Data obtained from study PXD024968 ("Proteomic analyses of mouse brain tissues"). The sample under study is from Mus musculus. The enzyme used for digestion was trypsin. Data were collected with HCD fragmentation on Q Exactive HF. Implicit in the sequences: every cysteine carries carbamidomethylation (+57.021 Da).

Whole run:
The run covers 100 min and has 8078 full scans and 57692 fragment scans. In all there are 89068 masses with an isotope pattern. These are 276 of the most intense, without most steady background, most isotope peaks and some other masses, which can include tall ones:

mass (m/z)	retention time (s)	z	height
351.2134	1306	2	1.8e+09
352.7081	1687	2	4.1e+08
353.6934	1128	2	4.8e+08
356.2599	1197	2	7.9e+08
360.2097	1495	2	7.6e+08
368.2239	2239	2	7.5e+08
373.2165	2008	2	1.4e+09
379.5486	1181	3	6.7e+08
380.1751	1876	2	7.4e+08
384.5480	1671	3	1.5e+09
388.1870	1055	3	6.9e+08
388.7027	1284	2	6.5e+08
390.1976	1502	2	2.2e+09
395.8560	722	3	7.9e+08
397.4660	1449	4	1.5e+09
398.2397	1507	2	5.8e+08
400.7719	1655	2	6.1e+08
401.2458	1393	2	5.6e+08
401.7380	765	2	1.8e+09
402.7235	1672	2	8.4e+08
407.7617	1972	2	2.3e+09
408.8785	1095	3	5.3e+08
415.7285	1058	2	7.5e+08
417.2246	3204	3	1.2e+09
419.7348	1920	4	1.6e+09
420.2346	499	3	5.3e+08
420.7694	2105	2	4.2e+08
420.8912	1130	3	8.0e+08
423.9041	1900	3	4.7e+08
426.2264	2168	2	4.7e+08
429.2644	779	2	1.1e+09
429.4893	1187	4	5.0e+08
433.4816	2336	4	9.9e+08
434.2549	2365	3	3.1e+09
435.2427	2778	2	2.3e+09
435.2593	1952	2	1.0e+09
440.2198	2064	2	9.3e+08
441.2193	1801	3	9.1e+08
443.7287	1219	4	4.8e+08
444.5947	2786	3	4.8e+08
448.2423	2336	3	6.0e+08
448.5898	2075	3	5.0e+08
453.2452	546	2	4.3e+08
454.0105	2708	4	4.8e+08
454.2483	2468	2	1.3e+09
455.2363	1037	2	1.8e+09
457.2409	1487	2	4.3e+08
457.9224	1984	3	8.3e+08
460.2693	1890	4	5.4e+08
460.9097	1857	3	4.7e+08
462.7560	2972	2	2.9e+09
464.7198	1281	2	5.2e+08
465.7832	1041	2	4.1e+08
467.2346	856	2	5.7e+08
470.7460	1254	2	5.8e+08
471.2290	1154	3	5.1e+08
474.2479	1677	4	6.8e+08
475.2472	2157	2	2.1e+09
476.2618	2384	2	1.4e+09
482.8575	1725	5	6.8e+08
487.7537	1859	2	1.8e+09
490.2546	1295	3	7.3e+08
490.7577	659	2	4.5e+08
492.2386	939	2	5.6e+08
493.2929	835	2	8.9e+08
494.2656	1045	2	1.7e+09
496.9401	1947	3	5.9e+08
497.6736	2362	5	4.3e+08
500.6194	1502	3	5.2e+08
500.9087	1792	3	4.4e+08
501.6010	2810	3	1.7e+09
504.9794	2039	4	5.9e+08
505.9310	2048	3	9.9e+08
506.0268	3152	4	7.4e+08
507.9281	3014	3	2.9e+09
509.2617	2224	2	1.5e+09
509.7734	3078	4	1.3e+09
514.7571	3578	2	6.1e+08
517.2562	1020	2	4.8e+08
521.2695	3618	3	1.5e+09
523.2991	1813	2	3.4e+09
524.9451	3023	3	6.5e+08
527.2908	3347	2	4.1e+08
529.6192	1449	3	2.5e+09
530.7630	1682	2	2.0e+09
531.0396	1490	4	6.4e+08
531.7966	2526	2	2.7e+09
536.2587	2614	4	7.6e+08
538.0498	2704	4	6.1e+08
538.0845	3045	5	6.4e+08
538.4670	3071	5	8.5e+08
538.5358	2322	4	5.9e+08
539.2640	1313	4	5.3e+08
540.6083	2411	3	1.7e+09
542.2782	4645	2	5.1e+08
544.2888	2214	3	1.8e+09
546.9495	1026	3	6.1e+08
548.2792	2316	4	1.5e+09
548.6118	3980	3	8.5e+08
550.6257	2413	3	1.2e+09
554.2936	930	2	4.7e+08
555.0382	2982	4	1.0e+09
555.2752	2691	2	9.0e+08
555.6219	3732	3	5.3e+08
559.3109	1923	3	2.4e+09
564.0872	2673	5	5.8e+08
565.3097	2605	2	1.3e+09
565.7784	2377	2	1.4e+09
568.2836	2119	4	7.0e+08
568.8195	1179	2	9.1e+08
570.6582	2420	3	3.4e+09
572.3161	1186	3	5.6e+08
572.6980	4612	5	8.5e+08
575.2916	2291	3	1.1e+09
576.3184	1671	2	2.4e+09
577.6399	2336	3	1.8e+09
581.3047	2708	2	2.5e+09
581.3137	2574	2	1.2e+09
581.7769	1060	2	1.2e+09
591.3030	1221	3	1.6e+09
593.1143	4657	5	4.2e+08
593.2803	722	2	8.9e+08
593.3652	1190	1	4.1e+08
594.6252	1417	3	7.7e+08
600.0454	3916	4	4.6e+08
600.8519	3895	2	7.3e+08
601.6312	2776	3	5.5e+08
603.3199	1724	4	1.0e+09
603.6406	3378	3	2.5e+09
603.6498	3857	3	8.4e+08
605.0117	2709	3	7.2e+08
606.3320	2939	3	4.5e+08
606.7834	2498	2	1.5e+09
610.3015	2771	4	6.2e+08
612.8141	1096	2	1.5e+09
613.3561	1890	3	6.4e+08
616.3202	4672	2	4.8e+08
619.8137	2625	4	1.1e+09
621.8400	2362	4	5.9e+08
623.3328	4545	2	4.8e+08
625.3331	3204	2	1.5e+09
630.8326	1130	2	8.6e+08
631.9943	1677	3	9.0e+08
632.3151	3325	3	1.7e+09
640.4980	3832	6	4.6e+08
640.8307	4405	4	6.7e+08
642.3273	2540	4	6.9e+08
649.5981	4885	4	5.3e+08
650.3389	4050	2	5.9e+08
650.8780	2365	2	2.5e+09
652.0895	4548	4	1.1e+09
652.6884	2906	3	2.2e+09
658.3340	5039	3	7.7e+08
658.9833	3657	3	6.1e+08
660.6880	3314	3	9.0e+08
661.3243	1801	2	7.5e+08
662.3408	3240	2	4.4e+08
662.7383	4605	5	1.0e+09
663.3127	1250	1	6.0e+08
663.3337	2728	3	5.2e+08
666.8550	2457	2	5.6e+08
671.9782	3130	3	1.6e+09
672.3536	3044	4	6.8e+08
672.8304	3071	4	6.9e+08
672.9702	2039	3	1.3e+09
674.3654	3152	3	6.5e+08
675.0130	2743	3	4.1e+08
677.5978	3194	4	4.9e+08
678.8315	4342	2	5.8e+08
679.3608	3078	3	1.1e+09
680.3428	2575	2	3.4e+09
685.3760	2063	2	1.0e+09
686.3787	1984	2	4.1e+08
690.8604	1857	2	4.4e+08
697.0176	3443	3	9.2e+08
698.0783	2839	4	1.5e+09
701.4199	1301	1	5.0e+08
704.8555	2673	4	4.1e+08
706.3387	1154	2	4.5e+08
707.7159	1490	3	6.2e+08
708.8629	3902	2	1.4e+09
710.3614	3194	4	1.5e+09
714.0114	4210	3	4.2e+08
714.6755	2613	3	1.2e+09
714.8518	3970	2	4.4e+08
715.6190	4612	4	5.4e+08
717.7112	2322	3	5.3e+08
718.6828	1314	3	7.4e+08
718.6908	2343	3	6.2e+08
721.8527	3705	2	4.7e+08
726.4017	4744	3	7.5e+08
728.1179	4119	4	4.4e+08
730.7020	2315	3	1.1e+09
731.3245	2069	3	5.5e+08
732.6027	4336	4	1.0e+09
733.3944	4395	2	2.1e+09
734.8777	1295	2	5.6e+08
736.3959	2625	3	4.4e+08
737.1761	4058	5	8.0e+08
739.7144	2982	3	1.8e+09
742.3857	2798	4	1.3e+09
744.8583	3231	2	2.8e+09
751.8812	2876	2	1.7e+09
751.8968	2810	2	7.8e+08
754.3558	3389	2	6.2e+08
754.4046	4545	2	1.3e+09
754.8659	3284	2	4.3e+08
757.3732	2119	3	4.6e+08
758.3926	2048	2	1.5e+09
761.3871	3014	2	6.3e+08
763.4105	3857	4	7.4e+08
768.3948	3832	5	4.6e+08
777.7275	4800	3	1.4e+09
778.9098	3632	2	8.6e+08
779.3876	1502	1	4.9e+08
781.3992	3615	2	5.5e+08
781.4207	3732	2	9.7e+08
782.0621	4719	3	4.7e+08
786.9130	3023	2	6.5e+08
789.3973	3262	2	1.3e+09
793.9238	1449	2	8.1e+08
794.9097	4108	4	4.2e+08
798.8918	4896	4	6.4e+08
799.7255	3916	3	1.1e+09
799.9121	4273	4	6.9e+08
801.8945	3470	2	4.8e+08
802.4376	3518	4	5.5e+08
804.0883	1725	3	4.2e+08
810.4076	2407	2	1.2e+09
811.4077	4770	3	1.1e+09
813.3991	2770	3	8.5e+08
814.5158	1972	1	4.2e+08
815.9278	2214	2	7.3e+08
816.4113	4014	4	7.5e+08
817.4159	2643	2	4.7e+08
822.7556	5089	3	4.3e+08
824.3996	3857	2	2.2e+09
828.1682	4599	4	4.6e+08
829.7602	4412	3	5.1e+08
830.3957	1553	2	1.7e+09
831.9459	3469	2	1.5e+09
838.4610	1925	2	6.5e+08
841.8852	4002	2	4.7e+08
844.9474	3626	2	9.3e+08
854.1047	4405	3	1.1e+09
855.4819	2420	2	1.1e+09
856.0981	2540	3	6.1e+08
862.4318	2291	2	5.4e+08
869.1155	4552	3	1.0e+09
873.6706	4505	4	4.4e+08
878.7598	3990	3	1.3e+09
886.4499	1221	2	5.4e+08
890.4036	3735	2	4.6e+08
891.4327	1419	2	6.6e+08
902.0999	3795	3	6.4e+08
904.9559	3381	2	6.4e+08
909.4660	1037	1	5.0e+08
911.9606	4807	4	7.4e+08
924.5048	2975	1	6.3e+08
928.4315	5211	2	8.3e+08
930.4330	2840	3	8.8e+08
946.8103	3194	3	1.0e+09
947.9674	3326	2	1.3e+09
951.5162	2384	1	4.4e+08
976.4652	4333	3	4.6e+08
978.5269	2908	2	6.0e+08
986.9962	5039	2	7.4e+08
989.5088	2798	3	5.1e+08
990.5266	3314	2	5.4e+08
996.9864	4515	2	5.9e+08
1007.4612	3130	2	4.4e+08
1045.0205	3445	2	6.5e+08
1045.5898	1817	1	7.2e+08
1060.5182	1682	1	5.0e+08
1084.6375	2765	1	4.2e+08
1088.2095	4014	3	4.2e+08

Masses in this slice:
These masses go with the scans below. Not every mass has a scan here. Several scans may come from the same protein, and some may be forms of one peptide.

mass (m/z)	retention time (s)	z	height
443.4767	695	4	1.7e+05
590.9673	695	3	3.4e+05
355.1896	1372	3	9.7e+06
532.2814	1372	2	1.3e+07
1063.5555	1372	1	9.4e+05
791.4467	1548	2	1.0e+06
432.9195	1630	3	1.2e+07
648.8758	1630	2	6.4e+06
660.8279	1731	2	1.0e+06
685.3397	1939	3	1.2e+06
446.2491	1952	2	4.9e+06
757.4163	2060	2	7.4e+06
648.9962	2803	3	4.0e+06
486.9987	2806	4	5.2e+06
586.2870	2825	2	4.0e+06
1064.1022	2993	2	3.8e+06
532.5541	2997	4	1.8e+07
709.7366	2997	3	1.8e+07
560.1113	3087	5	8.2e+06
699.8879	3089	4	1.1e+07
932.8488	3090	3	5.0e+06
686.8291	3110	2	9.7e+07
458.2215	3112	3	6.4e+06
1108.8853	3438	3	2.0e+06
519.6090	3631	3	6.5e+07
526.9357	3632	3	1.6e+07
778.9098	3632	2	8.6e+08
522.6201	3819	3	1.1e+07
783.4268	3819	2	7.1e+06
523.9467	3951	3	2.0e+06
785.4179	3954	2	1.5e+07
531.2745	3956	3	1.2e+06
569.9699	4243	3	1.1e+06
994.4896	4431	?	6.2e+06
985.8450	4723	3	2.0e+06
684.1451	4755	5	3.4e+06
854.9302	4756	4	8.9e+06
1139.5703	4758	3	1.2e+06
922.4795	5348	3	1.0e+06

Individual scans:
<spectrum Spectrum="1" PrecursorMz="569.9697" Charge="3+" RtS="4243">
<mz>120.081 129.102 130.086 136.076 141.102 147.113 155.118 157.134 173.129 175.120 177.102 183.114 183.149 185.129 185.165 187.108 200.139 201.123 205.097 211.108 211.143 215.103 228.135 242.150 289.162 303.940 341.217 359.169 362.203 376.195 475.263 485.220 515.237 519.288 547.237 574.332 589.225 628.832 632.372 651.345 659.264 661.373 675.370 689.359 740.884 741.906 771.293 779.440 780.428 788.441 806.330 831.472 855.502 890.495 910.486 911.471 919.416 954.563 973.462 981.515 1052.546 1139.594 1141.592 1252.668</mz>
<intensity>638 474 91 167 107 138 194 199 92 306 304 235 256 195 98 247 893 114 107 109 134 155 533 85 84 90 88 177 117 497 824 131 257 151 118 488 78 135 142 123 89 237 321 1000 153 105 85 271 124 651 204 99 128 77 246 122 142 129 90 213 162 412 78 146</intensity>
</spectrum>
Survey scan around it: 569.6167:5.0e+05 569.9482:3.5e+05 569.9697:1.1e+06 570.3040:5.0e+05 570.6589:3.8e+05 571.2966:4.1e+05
Interpretation: NIMPLSAAMFLSERK [0.99]
From: Ryanodine receptor 1 (Ryr1, E9PZQ0)
Ions assigned:
- Imm-F, 120.081
- y1-H2O+, 129.102
- y1-NH3+, 130.086
- y1+, 147.113
- a2+, 200.139
- b2-NH3+, 211.108
- b2+, 228.135
- b3+, 359.169
- y4+, 519.288
- y5+, 632.372
- y12++, 675.370
- y13++, 740.884
- y6+, 779.440
- y7+, 910.486
- y8+, 981.515
- y9+, 1052.546
- y10+, 1139.594
- y11+, 1252.668

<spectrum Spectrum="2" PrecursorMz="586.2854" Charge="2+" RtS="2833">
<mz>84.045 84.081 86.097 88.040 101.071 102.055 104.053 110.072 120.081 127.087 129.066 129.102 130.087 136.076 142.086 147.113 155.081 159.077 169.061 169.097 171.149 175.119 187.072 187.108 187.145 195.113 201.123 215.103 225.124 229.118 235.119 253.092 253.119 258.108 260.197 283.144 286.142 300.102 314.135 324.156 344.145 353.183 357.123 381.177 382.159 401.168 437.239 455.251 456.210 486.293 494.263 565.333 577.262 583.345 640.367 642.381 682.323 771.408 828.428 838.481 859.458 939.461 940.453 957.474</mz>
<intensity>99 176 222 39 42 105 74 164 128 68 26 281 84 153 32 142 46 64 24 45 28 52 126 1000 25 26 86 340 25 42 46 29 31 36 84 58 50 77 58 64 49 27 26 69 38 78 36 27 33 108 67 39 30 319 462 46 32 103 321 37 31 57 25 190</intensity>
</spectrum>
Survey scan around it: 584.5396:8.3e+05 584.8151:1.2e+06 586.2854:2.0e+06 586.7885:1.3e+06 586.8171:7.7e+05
Interpretation: DVEGMGPPEIK [0.99]
From: Ryanodine receptor 1 (Ryr1, E9PZQ0)
Ions assigned:
- Imm-E-H2O, 84.045
- Imm-K-NH3, 84.081
- Imm-L/I, 86.097
- a1+, 88.040
- Imm-E, 102.055
- Imm-M, 104.053
- internal GP-CO, 127.087
- y1-H2O+, 129.102
- y1-NH3+, 130.087
- y1+, 147.113
- internal GP, 155.081
- internal EG-CO, 159.077
- internal EG-H2O, 169.061
- internal EG, 187.072
- a2+, 187.108
- internal PP, 195.113
- internal VE-CO, 201.123
- b2+, 215.103
- internal VE, 229.118
- y2+, 260.197
- internal VEG, 286.142
- internal PPE, 324.156
- b3+, 344.145
- internal GPPE, 381.177
- b4+, 401.168
- internal PPEI, 437.239
- y4+, 486.293
- y5-H2O+, 565.333
- y5+, 583.345
- y6+, 640.367
- y7+, 771.408
- y8+, 828.428
- y9-H2O+, 939.461
- y9-NH3+, 940.453
- y9+, 957.474

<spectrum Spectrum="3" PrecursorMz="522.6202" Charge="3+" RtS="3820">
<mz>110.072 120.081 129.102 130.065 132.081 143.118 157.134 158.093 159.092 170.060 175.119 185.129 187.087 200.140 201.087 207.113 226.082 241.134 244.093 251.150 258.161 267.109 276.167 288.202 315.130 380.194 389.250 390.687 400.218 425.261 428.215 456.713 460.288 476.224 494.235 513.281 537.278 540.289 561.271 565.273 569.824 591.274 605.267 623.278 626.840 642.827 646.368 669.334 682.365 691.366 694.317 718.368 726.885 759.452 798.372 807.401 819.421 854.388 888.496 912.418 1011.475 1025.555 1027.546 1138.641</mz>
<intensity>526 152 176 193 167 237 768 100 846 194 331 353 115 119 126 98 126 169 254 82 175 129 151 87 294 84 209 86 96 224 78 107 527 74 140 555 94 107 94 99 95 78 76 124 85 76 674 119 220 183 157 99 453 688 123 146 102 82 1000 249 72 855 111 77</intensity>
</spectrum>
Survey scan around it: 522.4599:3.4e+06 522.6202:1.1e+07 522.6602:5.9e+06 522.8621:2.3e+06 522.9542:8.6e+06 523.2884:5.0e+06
Interpretation: LAENIHELWALTR [0.99]
From: Ryanodine receptor 1 (Ryr1, E9PZQ0)
Ions assigned:
- Imm-H, 110.072
- a2+, 157.134
- y1-NH3+, 158.093
- Imm-W, 159.092
- y1+, 175.119
- b2+, 185.129
- internal AE, 201.087
- internal EN-H2O, 226.082
- internal EN, 244.093
- internal IH, 251.150
- internal HE, 267.109
- y2+, 276.167
- internal AEN, 315.130
- internal IHE, 380.194
- y3+, 389.250
- a4+, 400.218
- b4+, 428.215
- y4+, 460.288
- internal ENIH, 494.235
- y8++, 513.281
- y9++, 569.824
- y10++, 626.840
- y5+, 646.368
- y11-H2O++, 682.365
- y11++, 691.366
- y12-NH3++, 718.368
- y12++, 726.885
- y6+, 759.452
- b7+, 807.401
- y7+, 888.496
- y8+, 1025.555
- y9+, 1138.641

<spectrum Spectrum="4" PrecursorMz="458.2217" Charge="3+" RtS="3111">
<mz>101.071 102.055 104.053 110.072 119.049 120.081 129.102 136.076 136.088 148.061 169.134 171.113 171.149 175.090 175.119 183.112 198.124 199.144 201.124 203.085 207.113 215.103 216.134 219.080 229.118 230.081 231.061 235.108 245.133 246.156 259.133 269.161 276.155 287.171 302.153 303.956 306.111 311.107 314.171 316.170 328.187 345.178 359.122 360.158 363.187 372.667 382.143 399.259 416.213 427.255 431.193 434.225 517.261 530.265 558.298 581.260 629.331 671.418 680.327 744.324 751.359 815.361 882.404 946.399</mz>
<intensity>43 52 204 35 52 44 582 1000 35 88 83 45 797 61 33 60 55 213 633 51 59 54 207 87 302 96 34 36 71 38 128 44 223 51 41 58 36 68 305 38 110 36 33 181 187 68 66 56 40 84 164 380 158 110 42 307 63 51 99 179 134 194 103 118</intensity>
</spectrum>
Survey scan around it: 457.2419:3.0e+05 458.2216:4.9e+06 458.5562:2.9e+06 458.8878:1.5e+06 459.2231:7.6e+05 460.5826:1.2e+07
Interpretation: VVDLMAYM[+15.9949]ASKE [0.99]
From: Glyceraldehyde-3-phosphate dehydrogenase (Gapdh, P16858)
Ions assigned:
- Imm-E, 102.055
- Imm-M, 104.053
- Imm-Y, 136.076
- y1+, 148.061
- a2+, 171.149
- internal MA-CO, 175.090
- internal SK-H2O, 198.124
- b2+, 199.144
- internal DL-CO, 201.124
- internal MA, 203.085
- internal AY-CO, 207.113
- internal VD, 215.103
- internal SK, 216.134
- internal M[+15.9949]A, 219.080
- internal DL, 229.118
- internal AY, 235.108
- internal LM, 245.133
- internal ASK-H2O, 269.161
- y2+, 276.155
- internal ASK, 287.171
- internal M[+15.9949]AS, 306.111
- internal YM[+15.9949], 311.107
- b3+, 314.171
- internal LMA, 316.170
- internal VDL, 328.187
- y3-H2O+, 345.178
- internal DLM, 360.158
- y3+, 363.187
- y6++, 372.667
- internal AYM[+15.9949], 382.143
- a4+, 399.259
- y4-H2O+, 416.213
- b4+, 427.255
- internal DLMA, 431.193
- y4+, 434.225
- y5-CH4SO+, 517.261
- b5+, 558.298
- y5+, 581.260
- b6+, 629.331
- y6-CH4SO+, 680.327
- y6+, 744.324
- y7-CH4SO+, 751.359
- y7+, 815.361
- y8-CH4SO+, 882.404
- y8+, 946.399

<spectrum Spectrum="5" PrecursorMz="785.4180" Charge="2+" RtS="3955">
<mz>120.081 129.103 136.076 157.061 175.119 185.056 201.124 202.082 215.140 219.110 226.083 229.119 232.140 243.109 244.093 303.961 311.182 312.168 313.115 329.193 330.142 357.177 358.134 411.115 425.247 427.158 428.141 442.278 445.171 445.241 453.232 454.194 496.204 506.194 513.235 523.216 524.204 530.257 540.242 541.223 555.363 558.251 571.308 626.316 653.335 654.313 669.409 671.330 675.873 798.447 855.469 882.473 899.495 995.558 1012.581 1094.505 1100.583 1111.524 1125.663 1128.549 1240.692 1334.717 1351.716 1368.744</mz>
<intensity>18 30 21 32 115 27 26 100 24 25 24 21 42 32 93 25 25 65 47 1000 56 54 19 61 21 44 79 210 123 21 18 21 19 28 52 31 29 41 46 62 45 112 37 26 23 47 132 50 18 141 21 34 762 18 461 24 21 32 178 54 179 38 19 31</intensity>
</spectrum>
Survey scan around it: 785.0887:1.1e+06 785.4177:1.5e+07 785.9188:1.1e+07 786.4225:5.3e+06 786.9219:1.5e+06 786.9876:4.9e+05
Interpretation: SNQDLITENLLPGR [0.99]
From: Ryanodine receptor 1 (Ryr1, E9PZQ0)
Ions assigned:
- y1+, 175.119
- b2-NH3+, 185.056
- internal DL-CO, 201.124
- b2+, 202.082
- internal IT, 215.140
- internal DL, 229.119
- y2+, 232.140
- internal NQ, 243.109
- internal QD, 244.093
- y3-H2O+, 311.182
- y3-NH3+, 312.168
- b3-NH3+, 313.115
- y3+, 329.193
- b3+, 330.142
- internal QDL, 357.177
- internal NQD, 358.134
- y4-NH3+, 425.247
- b4-H2O+, 427.158
- b4-NH3+, 428.141
- y4+, 442.278
- b4+, 445.171
- a5+, 530.257
- b5-H2O+, 540.242
- b5-NH3+, 541.223
- y5+, 555.363
- b5+, 558.251
- b6-NH3+, 654.313
- y6+, 669.409
- y12-H2O++, 675.873
- y7+, 798.447
- y8-NH3+, 882.473
- y8+, 899.495
- y9-NH3+, 995.558
- y9+, 1012.581
- b10-NH3+, 1111.524
- y10+, 1125.663
- b10+, 1128.549
- y11+, 1240.692
- y12-NH3+, 1351.716
- y12+, 1368.744

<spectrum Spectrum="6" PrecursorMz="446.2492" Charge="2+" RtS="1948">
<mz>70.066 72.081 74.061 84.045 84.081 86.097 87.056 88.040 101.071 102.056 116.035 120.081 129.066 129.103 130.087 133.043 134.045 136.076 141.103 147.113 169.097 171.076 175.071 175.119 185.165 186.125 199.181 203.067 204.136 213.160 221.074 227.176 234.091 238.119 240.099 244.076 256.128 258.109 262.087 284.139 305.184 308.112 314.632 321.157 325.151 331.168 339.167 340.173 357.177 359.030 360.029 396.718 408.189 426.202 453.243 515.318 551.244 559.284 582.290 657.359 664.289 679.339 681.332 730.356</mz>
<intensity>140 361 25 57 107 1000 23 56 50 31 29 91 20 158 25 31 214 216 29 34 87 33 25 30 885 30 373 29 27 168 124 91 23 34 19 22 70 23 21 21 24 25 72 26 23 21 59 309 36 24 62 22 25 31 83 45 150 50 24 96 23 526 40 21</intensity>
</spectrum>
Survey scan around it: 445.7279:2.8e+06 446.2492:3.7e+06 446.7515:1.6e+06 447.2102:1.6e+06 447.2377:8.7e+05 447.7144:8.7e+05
Interpretation: VIPELNGK, carrying a sodium ion in place of a proton (+21.982 Da) at an undetermined site [0.90]
From: Glyceraldehyde-3-phosphate dehydrogenase (Gapdh, P16858)
Ions assigned:
- Imm-P, 70.066
- Imm-V, 72.081
- Imm-K-NH3, 84.081
- Imm-L/I, 86.097
- Imm-N, 87.056
- y1-H2O+, 129.103
- y1-NH3+, 130.087
- y1+, 147.113
- a2+, 185.165
- y2-H2O+, 186.125
- y2+, 204.136
- b2+, 213.160
- y6-H2O++, 331.168
- y6++, 340.173
- y7++, 396.718
- y5+, 582.290
- y6+, 679.339

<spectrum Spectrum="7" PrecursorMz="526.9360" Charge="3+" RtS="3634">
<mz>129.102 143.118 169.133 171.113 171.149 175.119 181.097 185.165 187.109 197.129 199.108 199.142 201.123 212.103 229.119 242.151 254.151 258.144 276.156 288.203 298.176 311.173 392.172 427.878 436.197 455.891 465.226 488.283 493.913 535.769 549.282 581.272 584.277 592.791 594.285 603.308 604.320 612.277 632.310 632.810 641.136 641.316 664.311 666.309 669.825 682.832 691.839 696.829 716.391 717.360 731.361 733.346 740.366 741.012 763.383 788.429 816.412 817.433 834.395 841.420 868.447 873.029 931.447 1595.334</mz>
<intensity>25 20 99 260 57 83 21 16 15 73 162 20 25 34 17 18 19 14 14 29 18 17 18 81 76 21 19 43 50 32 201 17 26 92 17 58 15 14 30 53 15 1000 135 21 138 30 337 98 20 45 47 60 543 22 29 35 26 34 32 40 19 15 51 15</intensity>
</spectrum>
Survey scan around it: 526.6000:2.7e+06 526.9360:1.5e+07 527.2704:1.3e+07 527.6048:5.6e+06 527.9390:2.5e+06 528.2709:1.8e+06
Interpretation: no reliable match

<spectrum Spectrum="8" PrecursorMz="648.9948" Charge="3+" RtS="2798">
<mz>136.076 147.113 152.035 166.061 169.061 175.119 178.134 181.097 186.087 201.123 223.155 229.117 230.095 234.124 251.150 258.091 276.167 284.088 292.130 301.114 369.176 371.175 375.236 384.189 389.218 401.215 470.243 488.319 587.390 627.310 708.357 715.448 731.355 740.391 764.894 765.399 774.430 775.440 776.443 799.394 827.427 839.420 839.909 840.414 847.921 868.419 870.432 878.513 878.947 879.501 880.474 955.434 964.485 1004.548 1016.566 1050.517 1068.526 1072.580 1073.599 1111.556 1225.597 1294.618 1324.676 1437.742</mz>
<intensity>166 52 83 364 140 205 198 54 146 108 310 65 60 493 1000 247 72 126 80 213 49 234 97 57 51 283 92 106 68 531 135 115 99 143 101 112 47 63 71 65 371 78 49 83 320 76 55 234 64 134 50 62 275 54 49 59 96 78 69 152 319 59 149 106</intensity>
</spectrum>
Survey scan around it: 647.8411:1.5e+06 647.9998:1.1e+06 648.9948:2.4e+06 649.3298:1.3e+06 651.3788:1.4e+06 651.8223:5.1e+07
Interpretation: LHPCLVNFHSLPEPER [0.99]
From: Ryanodine receptor 1 (Ryr1, E9PZQ0)
Ions assigned:
- y1+, 175.119
- internal SL, 201.123
- a2+, 223.155
- internal PC-CO, 230.095
- b2+, 251.150
- internal PC, 258.091
- internal PCL, 371.175
- y3-NH3+, 384.189
- y3+, 401.215
- internal PCLV, 470.243
- y5+, 627.310
- internal PCLVNF, 731.355
- y6+, 740.391
- y13++, 799.394
- y7+, 827.427
- y14++, 847.921
- y8+, 964.485
- y9+, 1111.556
- y10+, 1225.597
- y11+, 1324.676
- y12+, 1437.742

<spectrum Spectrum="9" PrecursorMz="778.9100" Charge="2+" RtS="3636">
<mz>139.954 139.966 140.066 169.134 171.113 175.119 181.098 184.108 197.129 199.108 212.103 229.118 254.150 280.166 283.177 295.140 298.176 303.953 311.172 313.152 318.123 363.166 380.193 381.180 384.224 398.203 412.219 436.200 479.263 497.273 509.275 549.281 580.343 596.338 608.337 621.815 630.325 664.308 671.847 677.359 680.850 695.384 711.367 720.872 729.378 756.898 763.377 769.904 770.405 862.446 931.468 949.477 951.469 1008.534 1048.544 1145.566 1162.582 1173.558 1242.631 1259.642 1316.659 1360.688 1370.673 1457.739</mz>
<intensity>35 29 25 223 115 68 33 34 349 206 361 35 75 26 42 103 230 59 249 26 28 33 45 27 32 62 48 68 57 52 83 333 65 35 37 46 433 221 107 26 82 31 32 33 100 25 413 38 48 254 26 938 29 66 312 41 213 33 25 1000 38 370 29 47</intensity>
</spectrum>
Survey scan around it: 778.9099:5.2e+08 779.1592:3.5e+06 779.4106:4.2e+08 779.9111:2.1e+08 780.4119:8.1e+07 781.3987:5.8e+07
Interpretation: VPTPNVSVVDLTCR [0.99]
From: Glyceraldehyde-3-phosphate dehydrogenase (Gapdh, P16858) (or a close relative)
Ions assigned:
- a2+, 169.134
- internal PT-CO, 171.113
- y1+, 175.119
- internal PT-H2O, 181.098
- internal PN-CO, 184.108
- b2+, 197.129
- internal PT, 199.108
- internal PN, 212.103
- internal DL, 229.118
- b3-H2O+, 280.166
- internal TPN-H2O, 295.140
- b3+, 298.176
- internal PNV, 311.172
- internal TPN, 313.152
- y2-NH3+, 318.123
- internal PNVS, 398.203
- internal TPNV, 412.219
- y3+, 436.200
- internal PNVSV, 497.273
- b5+, 509.275
- y4+, 549.281
- a6+, 580.343
- internal PNVSVV, 596.338
- b6+, 608.337
- y11-NH3++, 621.815
- y11++, 630.325
- y5+, 664.308
- y12-H2O++, 671.847
- b7-H2O+, 677.359
- y12++, 680.850
- y13++, 729.378
- y6+, 763.377
- p-H2O++, 769.904
- p-H2O++ M+1, 770.405
- y7+, 862.446
- y8-H2O+, 931.468
- y8+, 949.477
- b10+, 1008.534
- y9+, 1048.544
- y10-NH3+, 1145.566
- y10+, 1162.582
- y11+, 1259.642
- y12+, 1360.688
- y13+, 1457.739

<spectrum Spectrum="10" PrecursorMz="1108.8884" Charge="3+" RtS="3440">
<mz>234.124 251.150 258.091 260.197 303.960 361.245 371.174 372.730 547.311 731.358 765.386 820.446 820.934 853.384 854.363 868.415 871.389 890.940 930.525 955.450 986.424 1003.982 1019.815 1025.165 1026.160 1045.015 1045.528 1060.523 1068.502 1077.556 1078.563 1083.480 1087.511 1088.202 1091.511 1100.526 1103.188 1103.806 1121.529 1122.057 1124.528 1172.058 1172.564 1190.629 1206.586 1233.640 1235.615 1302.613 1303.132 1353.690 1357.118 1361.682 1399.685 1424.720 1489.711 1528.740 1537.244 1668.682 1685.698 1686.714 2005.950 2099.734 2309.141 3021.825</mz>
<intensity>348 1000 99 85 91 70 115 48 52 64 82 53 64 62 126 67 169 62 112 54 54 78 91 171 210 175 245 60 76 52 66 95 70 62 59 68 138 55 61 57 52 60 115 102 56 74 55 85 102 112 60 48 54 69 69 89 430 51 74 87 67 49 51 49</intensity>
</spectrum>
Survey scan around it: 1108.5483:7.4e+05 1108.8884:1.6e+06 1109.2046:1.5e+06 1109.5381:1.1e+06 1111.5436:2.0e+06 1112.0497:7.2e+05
Interpretation: LHPCLVNFHSLPEPERN[+0.9840]YNLQMSGETLK [0.40]; else LHPCLVNFHSLPEPERNYN[+0.9840]LQMSGETLK [0.30]; else LHPCLVNFHSLPEPERNYNLQ[+0.9840]MSGETLK [0.10]
From: Ryanodine receptor 1 (Ryr1, E9PZQ0)
Ions assigned, taking the likeliest candidate:
- b2+, 251.150
- y2+, 260.197
- y3+, 361.245
- internal PCL, 371.174
- y5+, 547.311
- internal PCLVNF, 731.358
- y7+, 765.386
- y15++, 890.940
- y16++, 955.450
- y17++, 1003.982
- y18++, 1060.523
- p-NH3+++, 1103.188
- y20++, 1172.564
- y22++, 1303.132
- y26-H2O++, 1528.740

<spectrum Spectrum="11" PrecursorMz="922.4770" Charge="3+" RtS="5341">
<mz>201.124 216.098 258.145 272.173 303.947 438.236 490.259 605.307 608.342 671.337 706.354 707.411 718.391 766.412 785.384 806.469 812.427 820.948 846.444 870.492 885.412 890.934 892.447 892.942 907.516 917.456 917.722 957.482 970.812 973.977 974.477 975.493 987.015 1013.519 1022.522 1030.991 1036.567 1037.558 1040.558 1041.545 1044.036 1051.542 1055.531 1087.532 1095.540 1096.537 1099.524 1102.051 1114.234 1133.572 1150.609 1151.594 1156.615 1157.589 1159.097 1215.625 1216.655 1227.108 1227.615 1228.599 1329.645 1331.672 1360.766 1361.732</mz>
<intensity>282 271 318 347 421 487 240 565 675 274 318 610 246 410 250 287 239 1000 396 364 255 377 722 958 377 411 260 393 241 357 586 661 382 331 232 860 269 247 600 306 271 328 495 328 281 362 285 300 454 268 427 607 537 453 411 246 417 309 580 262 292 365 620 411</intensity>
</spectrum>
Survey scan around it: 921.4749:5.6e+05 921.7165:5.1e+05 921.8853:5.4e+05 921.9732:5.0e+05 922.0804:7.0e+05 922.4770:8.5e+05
Interpretation: ISHTDLVIGCLVDLATGLM[+15.9949]TFTANGK isolated at M+2 [0.80]
From: Ryanodine receptor 1 (Ryr1, E9PZQ0), if the peptide is right
Ions assigned:
- b2+, 201.124
- y5+, 490.259
- b11++, 605.307
- b7+, 766.412
- y8+, 885.412
- b19++, 1013.519
- y10+, 1055.531
- b10+, 1096.537
- y12+, 1227.615

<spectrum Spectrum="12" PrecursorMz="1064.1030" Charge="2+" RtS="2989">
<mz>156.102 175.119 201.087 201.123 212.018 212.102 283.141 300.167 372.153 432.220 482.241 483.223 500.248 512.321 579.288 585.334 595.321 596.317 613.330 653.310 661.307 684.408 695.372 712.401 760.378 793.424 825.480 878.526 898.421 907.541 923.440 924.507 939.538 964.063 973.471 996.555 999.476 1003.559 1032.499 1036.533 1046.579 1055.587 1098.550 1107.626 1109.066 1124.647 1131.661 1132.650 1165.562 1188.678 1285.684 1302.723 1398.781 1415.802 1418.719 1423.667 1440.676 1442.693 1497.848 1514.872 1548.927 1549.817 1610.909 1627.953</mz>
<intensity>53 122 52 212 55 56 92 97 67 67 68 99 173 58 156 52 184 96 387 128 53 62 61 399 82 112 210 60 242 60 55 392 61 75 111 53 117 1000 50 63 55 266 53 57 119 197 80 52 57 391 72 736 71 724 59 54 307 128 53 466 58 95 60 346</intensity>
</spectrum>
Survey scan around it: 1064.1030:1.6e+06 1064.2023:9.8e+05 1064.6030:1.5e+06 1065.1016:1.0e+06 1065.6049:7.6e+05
Interpretation: AENGKLVINGKPITIFQER [0.99]
From: Glyceraldehyde-3-phosphate dehydrogenase (Gapdh, P16858)
Ions assigned:
- y1+, 175.119
- b2+, 201.087
- internal NGK, 300.167
- b4+, 372.153
- y3+, 432.220
- b5-H2O+, 482.241
- b5-NH3+, 483.223
- b5+, 500.248
- y4+, 579.288
- a6+, 585.334
- b6-H2O+, 595.321
- b6+, 613.330
- a7+, 684.408
- b7-NH3+, 695.372
- b7+, 712.401
- y6+, 793.424
- b8+, 825.480
- y15++, 878.526
- b9+, 939.538
- y17++, 964.063
- b10+, 996.555
- y8+, 1003.559
- p-NH3++, 1055.587
- b11-NH3+, 1107.626
- b11+, 1124.647
- y9+, 1131.661
- y10+, 1188.678
- y11-NH3+, 1285.684
- y11+, 1302.723
- y12-NH3+, 1398.781
- y12+, 1415.802
- y13-NH3+, 1497.848
- y13+, 1514.872
- b15+, 1548.927
- y14-NH3+, 1610.909
- y14+, 1627.953

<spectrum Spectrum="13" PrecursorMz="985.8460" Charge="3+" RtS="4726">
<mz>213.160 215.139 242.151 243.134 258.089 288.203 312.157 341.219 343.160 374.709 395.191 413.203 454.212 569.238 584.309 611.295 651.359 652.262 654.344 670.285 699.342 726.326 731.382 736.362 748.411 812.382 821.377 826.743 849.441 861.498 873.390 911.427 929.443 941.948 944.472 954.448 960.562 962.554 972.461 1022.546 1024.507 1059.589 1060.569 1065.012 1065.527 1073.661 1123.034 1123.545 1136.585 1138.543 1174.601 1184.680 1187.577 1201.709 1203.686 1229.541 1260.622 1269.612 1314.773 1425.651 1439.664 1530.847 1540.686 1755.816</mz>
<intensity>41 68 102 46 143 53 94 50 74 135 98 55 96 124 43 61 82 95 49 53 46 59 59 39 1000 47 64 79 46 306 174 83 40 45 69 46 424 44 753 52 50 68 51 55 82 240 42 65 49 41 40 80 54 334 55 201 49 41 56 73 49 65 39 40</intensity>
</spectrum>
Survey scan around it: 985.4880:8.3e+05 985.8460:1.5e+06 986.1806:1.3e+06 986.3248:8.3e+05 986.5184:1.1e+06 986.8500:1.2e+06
Interpretation: CLSHLDFVPCPVDTIQIVLPPHLER [0.99]
From: Ryanodine receptor 1 (Ryr1, E9PZQ0)
Ions assigned:
- internal IV, 213.160
- internal TI, 215.139
- internal IQ, 242.151
- internal LE, 243.134
- internal PC, 258.089
- internal PVD, 312.157
- internal QIV, 341.219
- y6++, 374.709
- internal PVDT, 413.203
- internal VPCP, 454.212
- internal PCPVD, 569.238
- b5+, 611.295
- y5+, 651.359
- internal PVDTIQ, 654.344
- internal PCPVDT, 670.285
- b6+, 726.326
- y6-NH3+, 731.382
- y6+, 748.411
- b14-H2O++, 812.382
- b14++, 821.377
- y7+, 861.498
- b7+, 873.390
- b16++, 941.948
- a8+, 944.472
- b8-H2O+, 954.448
- y8+, 960.562
- b8+, 972.461
- y9+, 1073.661
- y10-NH3+, 1184.680
- y10+, 1201.709
- b10+, 1229.541
- y11+, 1314.773
- b12+, 1425.651
- y13+, 1530.847
- b13+, 1540.686

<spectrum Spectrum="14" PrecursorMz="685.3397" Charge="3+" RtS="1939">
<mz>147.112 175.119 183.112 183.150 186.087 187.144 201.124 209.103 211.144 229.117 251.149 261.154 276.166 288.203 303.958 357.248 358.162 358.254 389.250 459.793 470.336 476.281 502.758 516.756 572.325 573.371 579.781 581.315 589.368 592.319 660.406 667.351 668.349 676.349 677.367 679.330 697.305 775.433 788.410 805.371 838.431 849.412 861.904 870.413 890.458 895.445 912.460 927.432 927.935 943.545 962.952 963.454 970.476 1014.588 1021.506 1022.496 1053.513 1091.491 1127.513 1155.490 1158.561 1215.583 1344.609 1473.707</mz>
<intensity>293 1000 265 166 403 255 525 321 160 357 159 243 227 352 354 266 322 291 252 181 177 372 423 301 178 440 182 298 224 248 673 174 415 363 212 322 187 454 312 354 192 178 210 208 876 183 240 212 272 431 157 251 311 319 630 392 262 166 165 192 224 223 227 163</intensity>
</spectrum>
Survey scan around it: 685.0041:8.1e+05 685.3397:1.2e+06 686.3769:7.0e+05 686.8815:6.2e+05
Interpretation: KAMLHQEGHMDDALSLTR isolated at M+1 [0.99]
From: Ryanodine receptor 1 (Ryr1, E9PZQ0)
Ions assigned:
- y1+, 175.119
- b2-NH3+, 183.112
- internal LS, 201.124
- internal LH, 251.149
- y2+, 276.166
- y3+, 389.250
- y4+, 476.281
- b9++, 516.756
- y10++, 579.781
- b5+, 581.315
- y5+, 589.368
- y6+, 660.406
- p-NH3+++, 679.330
- b12++, 697.305
- y7+, 775.433
- y14++, 805.371
- b7+, 838.431
- y15++, 861.904
- y8+, 890.458
- b8+, 895.445
- y16++, 927.432
- y16++ M+1, 927.935
- y17++, 962.952
- y17++ M+1, 963.454
- y9+, 1021.506
- y10+, 1158.561
- y11+, 1215.583
- y12+, 1344.609

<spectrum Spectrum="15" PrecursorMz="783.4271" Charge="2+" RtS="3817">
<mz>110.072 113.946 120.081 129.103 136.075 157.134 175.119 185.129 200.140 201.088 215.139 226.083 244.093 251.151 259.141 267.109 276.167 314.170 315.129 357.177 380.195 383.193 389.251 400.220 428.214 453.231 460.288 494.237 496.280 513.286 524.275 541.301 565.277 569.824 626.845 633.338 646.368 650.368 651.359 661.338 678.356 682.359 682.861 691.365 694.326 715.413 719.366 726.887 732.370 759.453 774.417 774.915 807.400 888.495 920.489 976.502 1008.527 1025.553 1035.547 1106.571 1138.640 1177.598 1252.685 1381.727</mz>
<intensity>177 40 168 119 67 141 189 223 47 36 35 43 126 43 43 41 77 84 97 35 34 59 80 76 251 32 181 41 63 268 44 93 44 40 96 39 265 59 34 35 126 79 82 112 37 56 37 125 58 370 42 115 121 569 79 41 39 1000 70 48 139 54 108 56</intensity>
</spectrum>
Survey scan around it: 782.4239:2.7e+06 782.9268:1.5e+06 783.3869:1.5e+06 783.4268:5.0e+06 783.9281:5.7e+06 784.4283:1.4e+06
Same neutral mass as scan 3, in a different charge state and at about the same time. Recurring here: that scan's y7+, y8+, y8++, y9+, y9++, y10++, y11++ and y12++.
Interpretation: LAENIHELWALTR [0.99]
From: Ryanodine receptor 1 (Ryr1, E9PZQ0)
Ions assigned:
- Imm-H, 110.072
- a2+, 157.134
- y1+, 175.119
- b2+, 185.129
- internal AE, 201.088
- internal LT, 215.139
- internal EN-H2O, 226.083
- internal EN, 244.093
- internal IH, 251.151
- y2-NH3+, 259.141
- internal HE, 267.109
- y2+, 276.167
- b3+, 314.170
- internal AEN, 315.129
- internal ENI, 357.177
- internal IHE, 380.195
- y3+, 389.251
- a4+, 400.220
- b4+, 428.214
- y4+, 460.288
- internal ENIH, 494.237
- y8++, 513.286
- b5-NH3+, 524.275
- b5+, 541.301
- y9++, 569.824
- y10++, 626.845
- y5+, 646.368
- b6-NH3+, 661.338
- b6+, 678.356
- y11-H2O++, 682.359
- y11-H2O++ M+1, 682.861
- y11++, 691.365
- y12++, 726.887
- y6+, 759.453
- p-H2O++, 774.417
- p-NH3++, 774.915
- b7+, 807.400
- y7+, 888.495
- b8+, 920.489
- y8-NH3+, 1008.527
- y8+, 1025.553
- b9+, 1106.571
- y9+, 1138.640
- b10+, 1177.598
- y10+, 1252.685
- y11+, 1381.727

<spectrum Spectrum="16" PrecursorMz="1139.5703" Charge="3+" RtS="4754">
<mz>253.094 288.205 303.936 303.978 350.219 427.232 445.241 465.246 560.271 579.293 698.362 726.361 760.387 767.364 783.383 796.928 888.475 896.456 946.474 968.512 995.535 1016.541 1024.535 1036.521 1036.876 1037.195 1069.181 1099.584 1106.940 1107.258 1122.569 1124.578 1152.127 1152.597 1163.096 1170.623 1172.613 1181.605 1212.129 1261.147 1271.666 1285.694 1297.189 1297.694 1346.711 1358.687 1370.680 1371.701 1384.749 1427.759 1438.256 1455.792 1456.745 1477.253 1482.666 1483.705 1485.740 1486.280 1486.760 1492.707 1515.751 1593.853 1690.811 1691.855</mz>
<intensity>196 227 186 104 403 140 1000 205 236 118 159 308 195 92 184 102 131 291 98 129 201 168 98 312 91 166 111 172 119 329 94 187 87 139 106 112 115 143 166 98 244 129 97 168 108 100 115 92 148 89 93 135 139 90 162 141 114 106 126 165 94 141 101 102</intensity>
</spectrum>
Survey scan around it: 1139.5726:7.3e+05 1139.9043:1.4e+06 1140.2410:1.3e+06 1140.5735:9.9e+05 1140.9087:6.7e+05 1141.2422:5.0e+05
Interpretation: VIHDNFGIVEGLMTTVHAITAT[+79.9663]QKTVDGPSGK [0.90]; else VIHDNFGIVEGLMTTVHAIT[+79.9663]ATQKTVDGPSGK [0.05]
From: Glyceraldehyde-3-phosphate dehydrogenase (Gapdh, P16858)
Ions assigned, taking the likeliest candidate:
- internal HD, 253.094
- b3+, 350.219
- y5-H2O+, 427.232
- y5+, 445.241
- b4+, 465.246
- y6+, 560.271
- b5+, 579.293
- a6+, 698.362
- b6+, 726.361
- y8+, 760.387
- b7+, 783.383
- y16-H3PO4++, 796.928
- y9+, 888.475
- b8+, 896.456
- b9+, 995.535
- y10+, 1016.541
- b19++, 1024.535
- y11-H3PO4+, 1099.584
- b10+, 1124.578
- y12-H3PO4+, 1170.623
- b11+, 1181.605
- y24-H3PO4++, 1212.129
- y24++, 1261.147
- y13-H3PO4+, 1271.666
- y26-H3PO4++, 1297.189
- y26-H3PO4++ M+1, 1297.694
- b25-H2O++, 1370.680
- y14-H3PO4+, 1384.749
- y28-H3PO4++, 1427.759
- y15-H3PO4+, 1455.792
- b27++, 1486.760
- y16+, 1690.811

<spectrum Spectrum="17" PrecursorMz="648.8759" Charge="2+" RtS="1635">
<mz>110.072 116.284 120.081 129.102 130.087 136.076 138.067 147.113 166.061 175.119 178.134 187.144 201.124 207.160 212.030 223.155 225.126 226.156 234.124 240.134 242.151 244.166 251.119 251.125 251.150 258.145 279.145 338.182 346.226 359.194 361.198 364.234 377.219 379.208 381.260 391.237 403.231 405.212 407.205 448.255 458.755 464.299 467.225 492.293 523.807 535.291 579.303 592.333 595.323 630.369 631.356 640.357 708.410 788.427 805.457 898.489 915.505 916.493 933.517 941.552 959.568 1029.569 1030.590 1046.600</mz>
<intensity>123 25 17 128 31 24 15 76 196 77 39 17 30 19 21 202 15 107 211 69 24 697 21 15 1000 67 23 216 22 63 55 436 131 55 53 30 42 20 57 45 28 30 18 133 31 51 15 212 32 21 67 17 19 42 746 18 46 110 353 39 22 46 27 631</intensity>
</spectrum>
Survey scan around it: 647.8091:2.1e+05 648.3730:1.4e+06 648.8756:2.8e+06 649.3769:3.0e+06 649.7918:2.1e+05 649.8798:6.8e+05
Interpretation: LHLQPIKEYR [0.99]
From: Ryanodine receptor 1 (Ryr1, E9PZQ0)
Ions assigned:
- Imm-H, 110.072
- Imm-Y, 136.076
- y1+, 175.119
- a2+, 223.155
- internal KE-H2O, 240.134
- internal LQ, 242.151
- b2+, 251.150
- internal KE, 258.145
- y2+, 338.182
- b3-H2O+, 346.226
- b3+, 364.234
- internal HLQ, 379.208
- y6++, 403.231
- a4+, 464.299
- y3+, 467.225
- b4+, 492.293
- y8++, 523.807
- y9++, 592.333
- y4+, 595.323
- p-NH3++, 640.357
- y5+, 708.410
- y6-NH3+, 788.427
- y6+, 805.457
- y7-H2O+, 915.505
- y7-NH3+, 916.493
- y7+, 933.517
- b8-H2O+, 941.552
- b8+, 959.568
- y8-NH3+, 1029.569
- y8+, 1046.600

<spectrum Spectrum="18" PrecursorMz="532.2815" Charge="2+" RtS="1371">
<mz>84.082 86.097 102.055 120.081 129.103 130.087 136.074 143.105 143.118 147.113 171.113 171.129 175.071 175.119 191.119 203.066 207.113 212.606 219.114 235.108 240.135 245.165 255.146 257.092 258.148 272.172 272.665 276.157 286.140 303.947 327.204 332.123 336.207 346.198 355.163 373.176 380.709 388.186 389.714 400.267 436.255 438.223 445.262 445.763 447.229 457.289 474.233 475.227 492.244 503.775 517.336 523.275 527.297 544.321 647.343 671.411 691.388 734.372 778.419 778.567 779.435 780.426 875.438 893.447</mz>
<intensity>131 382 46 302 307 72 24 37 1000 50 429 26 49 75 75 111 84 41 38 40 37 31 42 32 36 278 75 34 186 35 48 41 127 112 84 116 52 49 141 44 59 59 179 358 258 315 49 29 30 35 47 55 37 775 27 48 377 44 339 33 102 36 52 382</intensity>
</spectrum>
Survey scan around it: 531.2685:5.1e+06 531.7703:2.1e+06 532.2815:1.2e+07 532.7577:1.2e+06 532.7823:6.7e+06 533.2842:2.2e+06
Interpretation: GLDSFSGKPR [0.99]
From: Ryanodine receptor 1 (Ryr1, E9PZQ0)
Ions assigned:
- Imm-K-NH3, 84.082
- Imm-L/I, 86.097
- Imm-F, 120.081
- a2+, 143.118
- b2+, 171.113
- internal DS-CO, 175.071
- y1+, 175.119
- internal DS, 203.066
- internal SF-CO, 207.113
- internal SF, 235.108
- y2-NH3+, 255.146
- a3+, 258.148
- y2+, 272.172
- y5++, 272.665
- b3+, 286.140
- y6++, 346.198
- b4-H2O+, 355.163
- b4+, 373.176
- y7-H2O++, 380.709
- b8-NH3++, 388.186
- y7++, 389.714
- y3+, 400.267
- y8-H2O++, 438.223
- y8++, 447.229
- y4+, 457.289
- y9++, 503.775
- p-H2O++, 523.275
- y5-NH3+, 527.297
- y5+, 544.321
- y6+, 691.388
- y7+, 778.419
- y8-H2O+, 875.438
- y8+, 893.447

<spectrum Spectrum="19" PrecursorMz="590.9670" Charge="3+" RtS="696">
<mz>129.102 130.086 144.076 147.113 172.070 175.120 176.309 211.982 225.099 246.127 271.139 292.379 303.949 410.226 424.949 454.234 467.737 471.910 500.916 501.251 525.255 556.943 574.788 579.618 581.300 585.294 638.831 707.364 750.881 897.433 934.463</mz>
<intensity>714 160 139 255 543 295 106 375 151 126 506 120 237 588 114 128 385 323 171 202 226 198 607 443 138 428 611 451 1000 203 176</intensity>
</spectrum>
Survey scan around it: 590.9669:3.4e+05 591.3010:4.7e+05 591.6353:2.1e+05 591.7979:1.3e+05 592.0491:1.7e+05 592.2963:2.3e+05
Interpretation: NGVSHKVDDSSGSIGRR [0.99]
From: Glycine--tRNA ligase (Gars1, Q9CZD3)
Ions assigned:
- a2+, 144.076
- b2+, 172.070
- y1+, 175.120
- internal SH, 225.099
- b3+, 271.139
- y8++, 410.226
- y9++, 467.737
- y10++, 525.255
- y11++, 574.788
- p-NH3+++, 585.294
- y12++, 638.831
- y13++, 707.364
- y14++, 750.881
- y9+, 934.463

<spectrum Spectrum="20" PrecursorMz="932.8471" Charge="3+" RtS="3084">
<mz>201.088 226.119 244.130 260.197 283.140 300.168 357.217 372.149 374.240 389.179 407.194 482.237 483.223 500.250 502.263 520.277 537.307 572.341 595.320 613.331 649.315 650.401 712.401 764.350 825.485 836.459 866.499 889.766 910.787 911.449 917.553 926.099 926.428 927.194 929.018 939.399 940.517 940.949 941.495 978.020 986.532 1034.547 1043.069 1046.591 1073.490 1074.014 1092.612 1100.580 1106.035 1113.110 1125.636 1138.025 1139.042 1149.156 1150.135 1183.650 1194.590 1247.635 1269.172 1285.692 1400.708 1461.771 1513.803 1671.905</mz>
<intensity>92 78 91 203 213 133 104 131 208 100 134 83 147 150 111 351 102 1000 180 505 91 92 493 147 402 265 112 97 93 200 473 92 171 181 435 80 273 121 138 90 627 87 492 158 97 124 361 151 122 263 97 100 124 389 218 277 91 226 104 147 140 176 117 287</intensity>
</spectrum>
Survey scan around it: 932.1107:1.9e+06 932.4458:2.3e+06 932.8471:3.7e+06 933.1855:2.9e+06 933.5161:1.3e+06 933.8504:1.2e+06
Against scan 12, the neutral mass is about 669.33 Da heavier. The peaks in common include that scan's b2+, b4+, b5+, b6+, b7+ and b8+.
Interpretation: AENGKLVIN[+0.9840]GKPITIFQERDPTNIK [0.99]
From: Glyceraldehyde-3-phosphate dehydrogenase (Gapdh, P16858)
Ions assigned:
- b2+, 201.088
- y2+, 260.197
- internal NGK, 300.168
- y3-NH3+, 357.217
- b4+, 372.149
- y3+, 374.240
- b5-H2O+, 482.237
- b5-NH3+, 483.223
- b5+, 500.250
- y5+, 572.341
- b6-H2O+, 595.320
- b6+, 613.331
- b7+, 712.401
- b8+, 825.485
- y14++, 836.459
- y16++, 929.018
- b9+, 940.517
- y17-NH3++, 978.020
- y17++, 986.532
- y18-NH3++, 1034.547
- y18++, 1043.069
- b19-H2O++, 1046.591
- y19++, 1092.612
- y9+, 1100.580
- b20++, 1113.110
- b11+, 1125.636
- y20++, 1149.156
- y10+, 1247.635
- b23++, 1269.172
- y12+, 1461.771
- y14+, 1671.905

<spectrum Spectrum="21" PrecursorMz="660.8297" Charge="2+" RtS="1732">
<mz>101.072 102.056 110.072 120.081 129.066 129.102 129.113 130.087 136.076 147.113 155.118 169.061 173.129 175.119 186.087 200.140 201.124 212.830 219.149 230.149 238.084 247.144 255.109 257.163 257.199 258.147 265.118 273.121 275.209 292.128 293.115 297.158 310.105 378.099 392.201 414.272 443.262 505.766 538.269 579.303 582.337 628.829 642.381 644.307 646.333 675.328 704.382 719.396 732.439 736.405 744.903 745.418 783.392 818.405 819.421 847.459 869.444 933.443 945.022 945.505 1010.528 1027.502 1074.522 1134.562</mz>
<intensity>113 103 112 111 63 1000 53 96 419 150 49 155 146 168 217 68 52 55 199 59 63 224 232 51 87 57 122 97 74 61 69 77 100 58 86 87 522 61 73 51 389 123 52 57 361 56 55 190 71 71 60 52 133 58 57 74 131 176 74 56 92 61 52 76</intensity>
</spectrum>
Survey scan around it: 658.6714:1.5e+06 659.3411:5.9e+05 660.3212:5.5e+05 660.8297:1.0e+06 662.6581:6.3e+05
Interpretation: VFYQHPNLM[+15.9949]R [0.90]
From: Ryanodine receptor 1 (Ryr1, E9PZQ0) (or a close relative)
Ions assigned:
- Imm-Q, 101.072
- Imm-H, 110.072
- Imm-F, 120.081
- Imm-R, 129.113
- Imm-Y, 136.076
- y1+, 175.119
- a2+, 219.149
- b2+, 247.144
- y6++, 392.201
- b4+, 538.269
- y5-CH4SO+, 582.337
- p-CH4SO++, 628.829
- y5+, 646.333
- b5+, 675.328
- y6-CH4SO+, 719.396
- y6+, 783.392
- y7-CH4SO+, 847.459
- y8+, 1074.522

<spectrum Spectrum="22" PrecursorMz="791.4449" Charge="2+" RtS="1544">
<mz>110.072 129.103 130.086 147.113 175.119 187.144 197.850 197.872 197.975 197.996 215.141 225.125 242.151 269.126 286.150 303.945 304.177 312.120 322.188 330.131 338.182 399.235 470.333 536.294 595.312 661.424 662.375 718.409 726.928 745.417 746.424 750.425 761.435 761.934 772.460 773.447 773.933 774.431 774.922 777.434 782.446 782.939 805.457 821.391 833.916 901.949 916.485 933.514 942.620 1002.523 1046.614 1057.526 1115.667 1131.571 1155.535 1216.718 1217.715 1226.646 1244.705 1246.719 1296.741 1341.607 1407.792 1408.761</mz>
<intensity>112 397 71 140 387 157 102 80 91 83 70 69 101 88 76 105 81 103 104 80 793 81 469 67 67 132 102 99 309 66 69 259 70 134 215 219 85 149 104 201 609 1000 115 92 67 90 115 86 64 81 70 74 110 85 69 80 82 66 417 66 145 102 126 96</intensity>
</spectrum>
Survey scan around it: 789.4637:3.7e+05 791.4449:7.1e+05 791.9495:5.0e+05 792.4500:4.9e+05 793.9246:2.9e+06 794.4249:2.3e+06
Against scan 17, this peptide measures about 285.14 Da heavier. Shared peaks include scan 17's y1+, y2+, y6+ and y7+. Shifted by that mass: that scan's b2+ to 536.294 (b4+ here), b4+ to 777.434 (b6+ here), b8+ to 1244.705 (b10+ here).
Interpretation: ERLHLQPIKEYR [0.99]
From: Ryanodine receptor 1 (Ryr1, E9PZQ0)
Ions assigned:
- Imm-H, 110.072
- y1+, 175.119
- internal LQ, 242.151
- b2-NH3+, 269.126
- b2+, 286.150
- y2+, 338.182
- b3+, 399.235
- b4+, 536.294
- y11-NH3++, 718.409
- y11++, 726.928
- b6+, 777.434
- p-H2O++, 782.446
- p-NH3++, 782.939
- y6+, 805.457
- y7-NH3+, 916.485
- y7+, 933.514
- b9+, 1115.667
- a10+, 1216.718
- a10+ M+1, 1217.715
- b10+, 1244.705
- y10+, 1296.741

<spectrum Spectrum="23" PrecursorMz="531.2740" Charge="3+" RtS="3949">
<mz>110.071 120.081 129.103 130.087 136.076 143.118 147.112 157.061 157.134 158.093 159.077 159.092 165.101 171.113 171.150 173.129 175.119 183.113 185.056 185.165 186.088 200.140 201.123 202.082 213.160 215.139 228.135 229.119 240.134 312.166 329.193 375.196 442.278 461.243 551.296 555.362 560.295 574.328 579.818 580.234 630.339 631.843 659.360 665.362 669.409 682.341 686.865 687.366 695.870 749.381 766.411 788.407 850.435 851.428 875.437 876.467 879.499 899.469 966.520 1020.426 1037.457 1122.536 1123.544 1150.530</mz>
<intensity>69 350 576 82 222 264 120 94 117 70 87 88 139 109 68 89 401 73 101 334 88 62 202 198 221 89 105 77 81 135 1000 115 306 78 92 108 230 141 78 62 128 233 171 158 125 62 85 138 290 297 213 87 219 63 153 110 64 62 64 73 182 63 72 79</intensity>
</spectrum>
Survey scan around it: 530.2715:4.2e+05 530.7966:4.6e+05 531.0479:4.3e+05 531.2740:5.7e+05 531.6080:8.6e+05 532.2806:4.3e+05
Compared with scan 5, this peptide measures about 21.98 Da heavier. Shared peaks include scan 5's b2+, y1+, y3+, y4+, y5+ and y6+. Moved by the same mass: scan 5's b10+ to 1150.530.
Interpretation: SNQDLITENLLPGR, carrying a sodium ion in place of a proton (+21.982 Da) at an undetermined site [0.90]
From: Ryanodine receptor 1 (Ryr1, E9PZQ0)
Ions assigned:
- y1-NH3+, 158.093
- y3++, 165.101
- y1+, 175.119
- b2-NH3+, 185.056
- b2+, 202.082
- y3-NH3+, 312.166
- y3+, 329.193
- y4+, 442.278
- y8++, 461.243
- y5+, 555.362
- y10++, 574.328
- y11++, 631.843
- y6+, 669.409
- y12-H2O++, 686.865
- y12-H2O++ M+1, 687.366
- y12++, 695.870
- b9-NH3+, 1020.426
- b9+, 1037.457
- a10+, 1122.536
- a10+ M+1, 1123.544
- b10+, 1150.530

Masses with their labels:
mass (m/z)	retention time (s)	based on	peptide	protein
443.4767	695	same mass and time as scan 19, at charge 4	NGVSHKVDDSSGSIGRR	Gars1
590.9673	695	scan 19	NGVSHKVDDSSGSIGRR	Gars1
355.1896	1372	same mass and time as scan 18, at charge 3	GLDSFSGKPR	Ryr1
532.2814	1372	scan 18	GLDSFSGKPR	Ryr1
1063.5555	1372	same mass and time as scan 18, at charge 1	GLDSFSGKPR	Ryr1
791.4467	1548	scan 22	ERLHLQPIKEYR	Ryr1
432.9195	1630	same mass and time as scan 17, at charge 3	LHLQPIKEYR	Ryr1
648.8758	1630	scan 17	LHLQPIKEYR	Ryr1
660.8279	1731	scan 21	VFYQHPNLM[+15.9949]R	Ryr1 (or a close relative)
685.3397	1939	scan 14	KAMLHQEGHMDDALSLTR isolated at M+1	Ryr1
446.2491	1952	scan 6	VIPELNGK + a sodium ion in place of a proton (+21.982 Da) (site open)	Gapdh
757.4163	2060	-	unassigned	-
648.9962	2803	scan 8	LHPCLVNFHSLPEPER	Ryr1
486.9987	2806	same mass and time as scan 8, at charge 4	LHPCLVNFHSLPEPER	Ryr1
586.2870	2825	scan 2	DVEGMGPPEIK	Ryr1
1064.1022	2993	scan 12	AENGKLVINGKPITIFQER	Gapdh
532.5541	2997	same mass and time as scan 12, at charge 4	AENGKLVINGKPITIFQER	Gapdh
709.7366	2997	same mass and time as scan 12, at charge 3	AENGKLVINGKPITIFQER	Gapdh
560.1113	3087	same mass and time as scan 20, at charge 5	AENGKLVIN[+0.9840]GKPITIFQERDPTNIK	Gapdh
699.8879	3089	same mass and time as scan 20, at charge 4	AENGKLVIN[+0.9840]GKPITIFQERDPTNIK	Gapdh
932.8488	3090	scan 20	AENGKLVIN[+0.9840]GKPITIFQERDPTNIK	Gapdh
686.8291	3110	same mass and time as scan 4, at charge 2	VVDLMAYM[+15.9949]ASKE	Gapdh
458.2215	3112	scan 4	VVDLMAYM[+15.9949]ASKE	Gapdh
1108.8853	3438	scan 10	LHPCLVNFHSLPEPERN[+0.9840]YNLQMSGETLK (uncertain)	Ryr1
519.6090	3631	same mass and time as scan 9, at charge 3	VPTPNVSVVDLTCR	Gapdh (or a close relative)
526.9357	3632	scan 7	unassigned	-
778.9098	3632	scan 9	VPTPNVSVVDLTCR	Gapdh (or a close relative)
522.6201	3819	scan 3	LAENIHELWALTR	Ryr1
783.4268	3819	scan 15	LAENIHELWALTR	Ryr1
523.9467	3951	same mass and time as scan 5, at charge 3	SNQDLITENLLPGR	Ryr1
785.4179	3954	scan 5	SNQDLITENLLPGR	Ryr1
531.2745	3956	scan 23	SNQDLITENLLPGR plus a sodium ion in place of a proton (+21.982 Da), site not determined	Ryr1
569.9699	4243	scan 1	NIMPLSAAMFLSERK	Ryr1
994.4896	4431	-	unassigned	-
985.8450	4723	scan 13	CLSHLDFVPCPVDTIQIVLPPHLER	Ryr1
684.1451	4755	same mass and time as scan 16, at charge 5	VIHDNFGIVEGLMTTVHAITAT[+79.9663]QKTVDGPSGK (site uncertain)	Gapdh
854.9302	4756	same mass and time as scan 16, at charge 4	VIHDNFGIVEGLMTTVHAITAT[+79.9663]QKTVDGPSGK (site uncertain)	Gapdh
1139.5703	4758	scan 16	VIHDNFGIVEGLMTTVHAITAT[+79.9663]QKTVDGPSGK (site uncertain)	Gapdh
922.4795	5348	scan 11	ISHTDLVIGCLVDLATGLM[+15.9949]TFTANGK isolated at M+2 (uncertain)	Ryr1, if the peptide is right

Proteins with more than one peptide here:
- Scans 1, 2, 3, 5, 8, 10, 13, 14, 15, 17, 18, 21, 22 and 23: 12 peptides of Ryanodine receptor 1 (Ryr1, E9PZQ0). These scans cover residues 331-341, 376-393, 418-427, 617-630, 820-831, 846-870, 875-887, 904-931, 1572-1586 and 2191-2200 of its 5035 residues. 1 of the peptides could also come from a close relative. Scan 11 may belong here too.
- Scans 4, 6, 9, 12, 16 and 20: 6 peptides of Glyceraldehyde-3-phosphate dehydrogenase (Gapdh, P16858). These scans cover residues 60-84, 161-192, 218-225, 233-246 and 322-333 of its 333 residues. 1 of the peptides could also come from a close relative.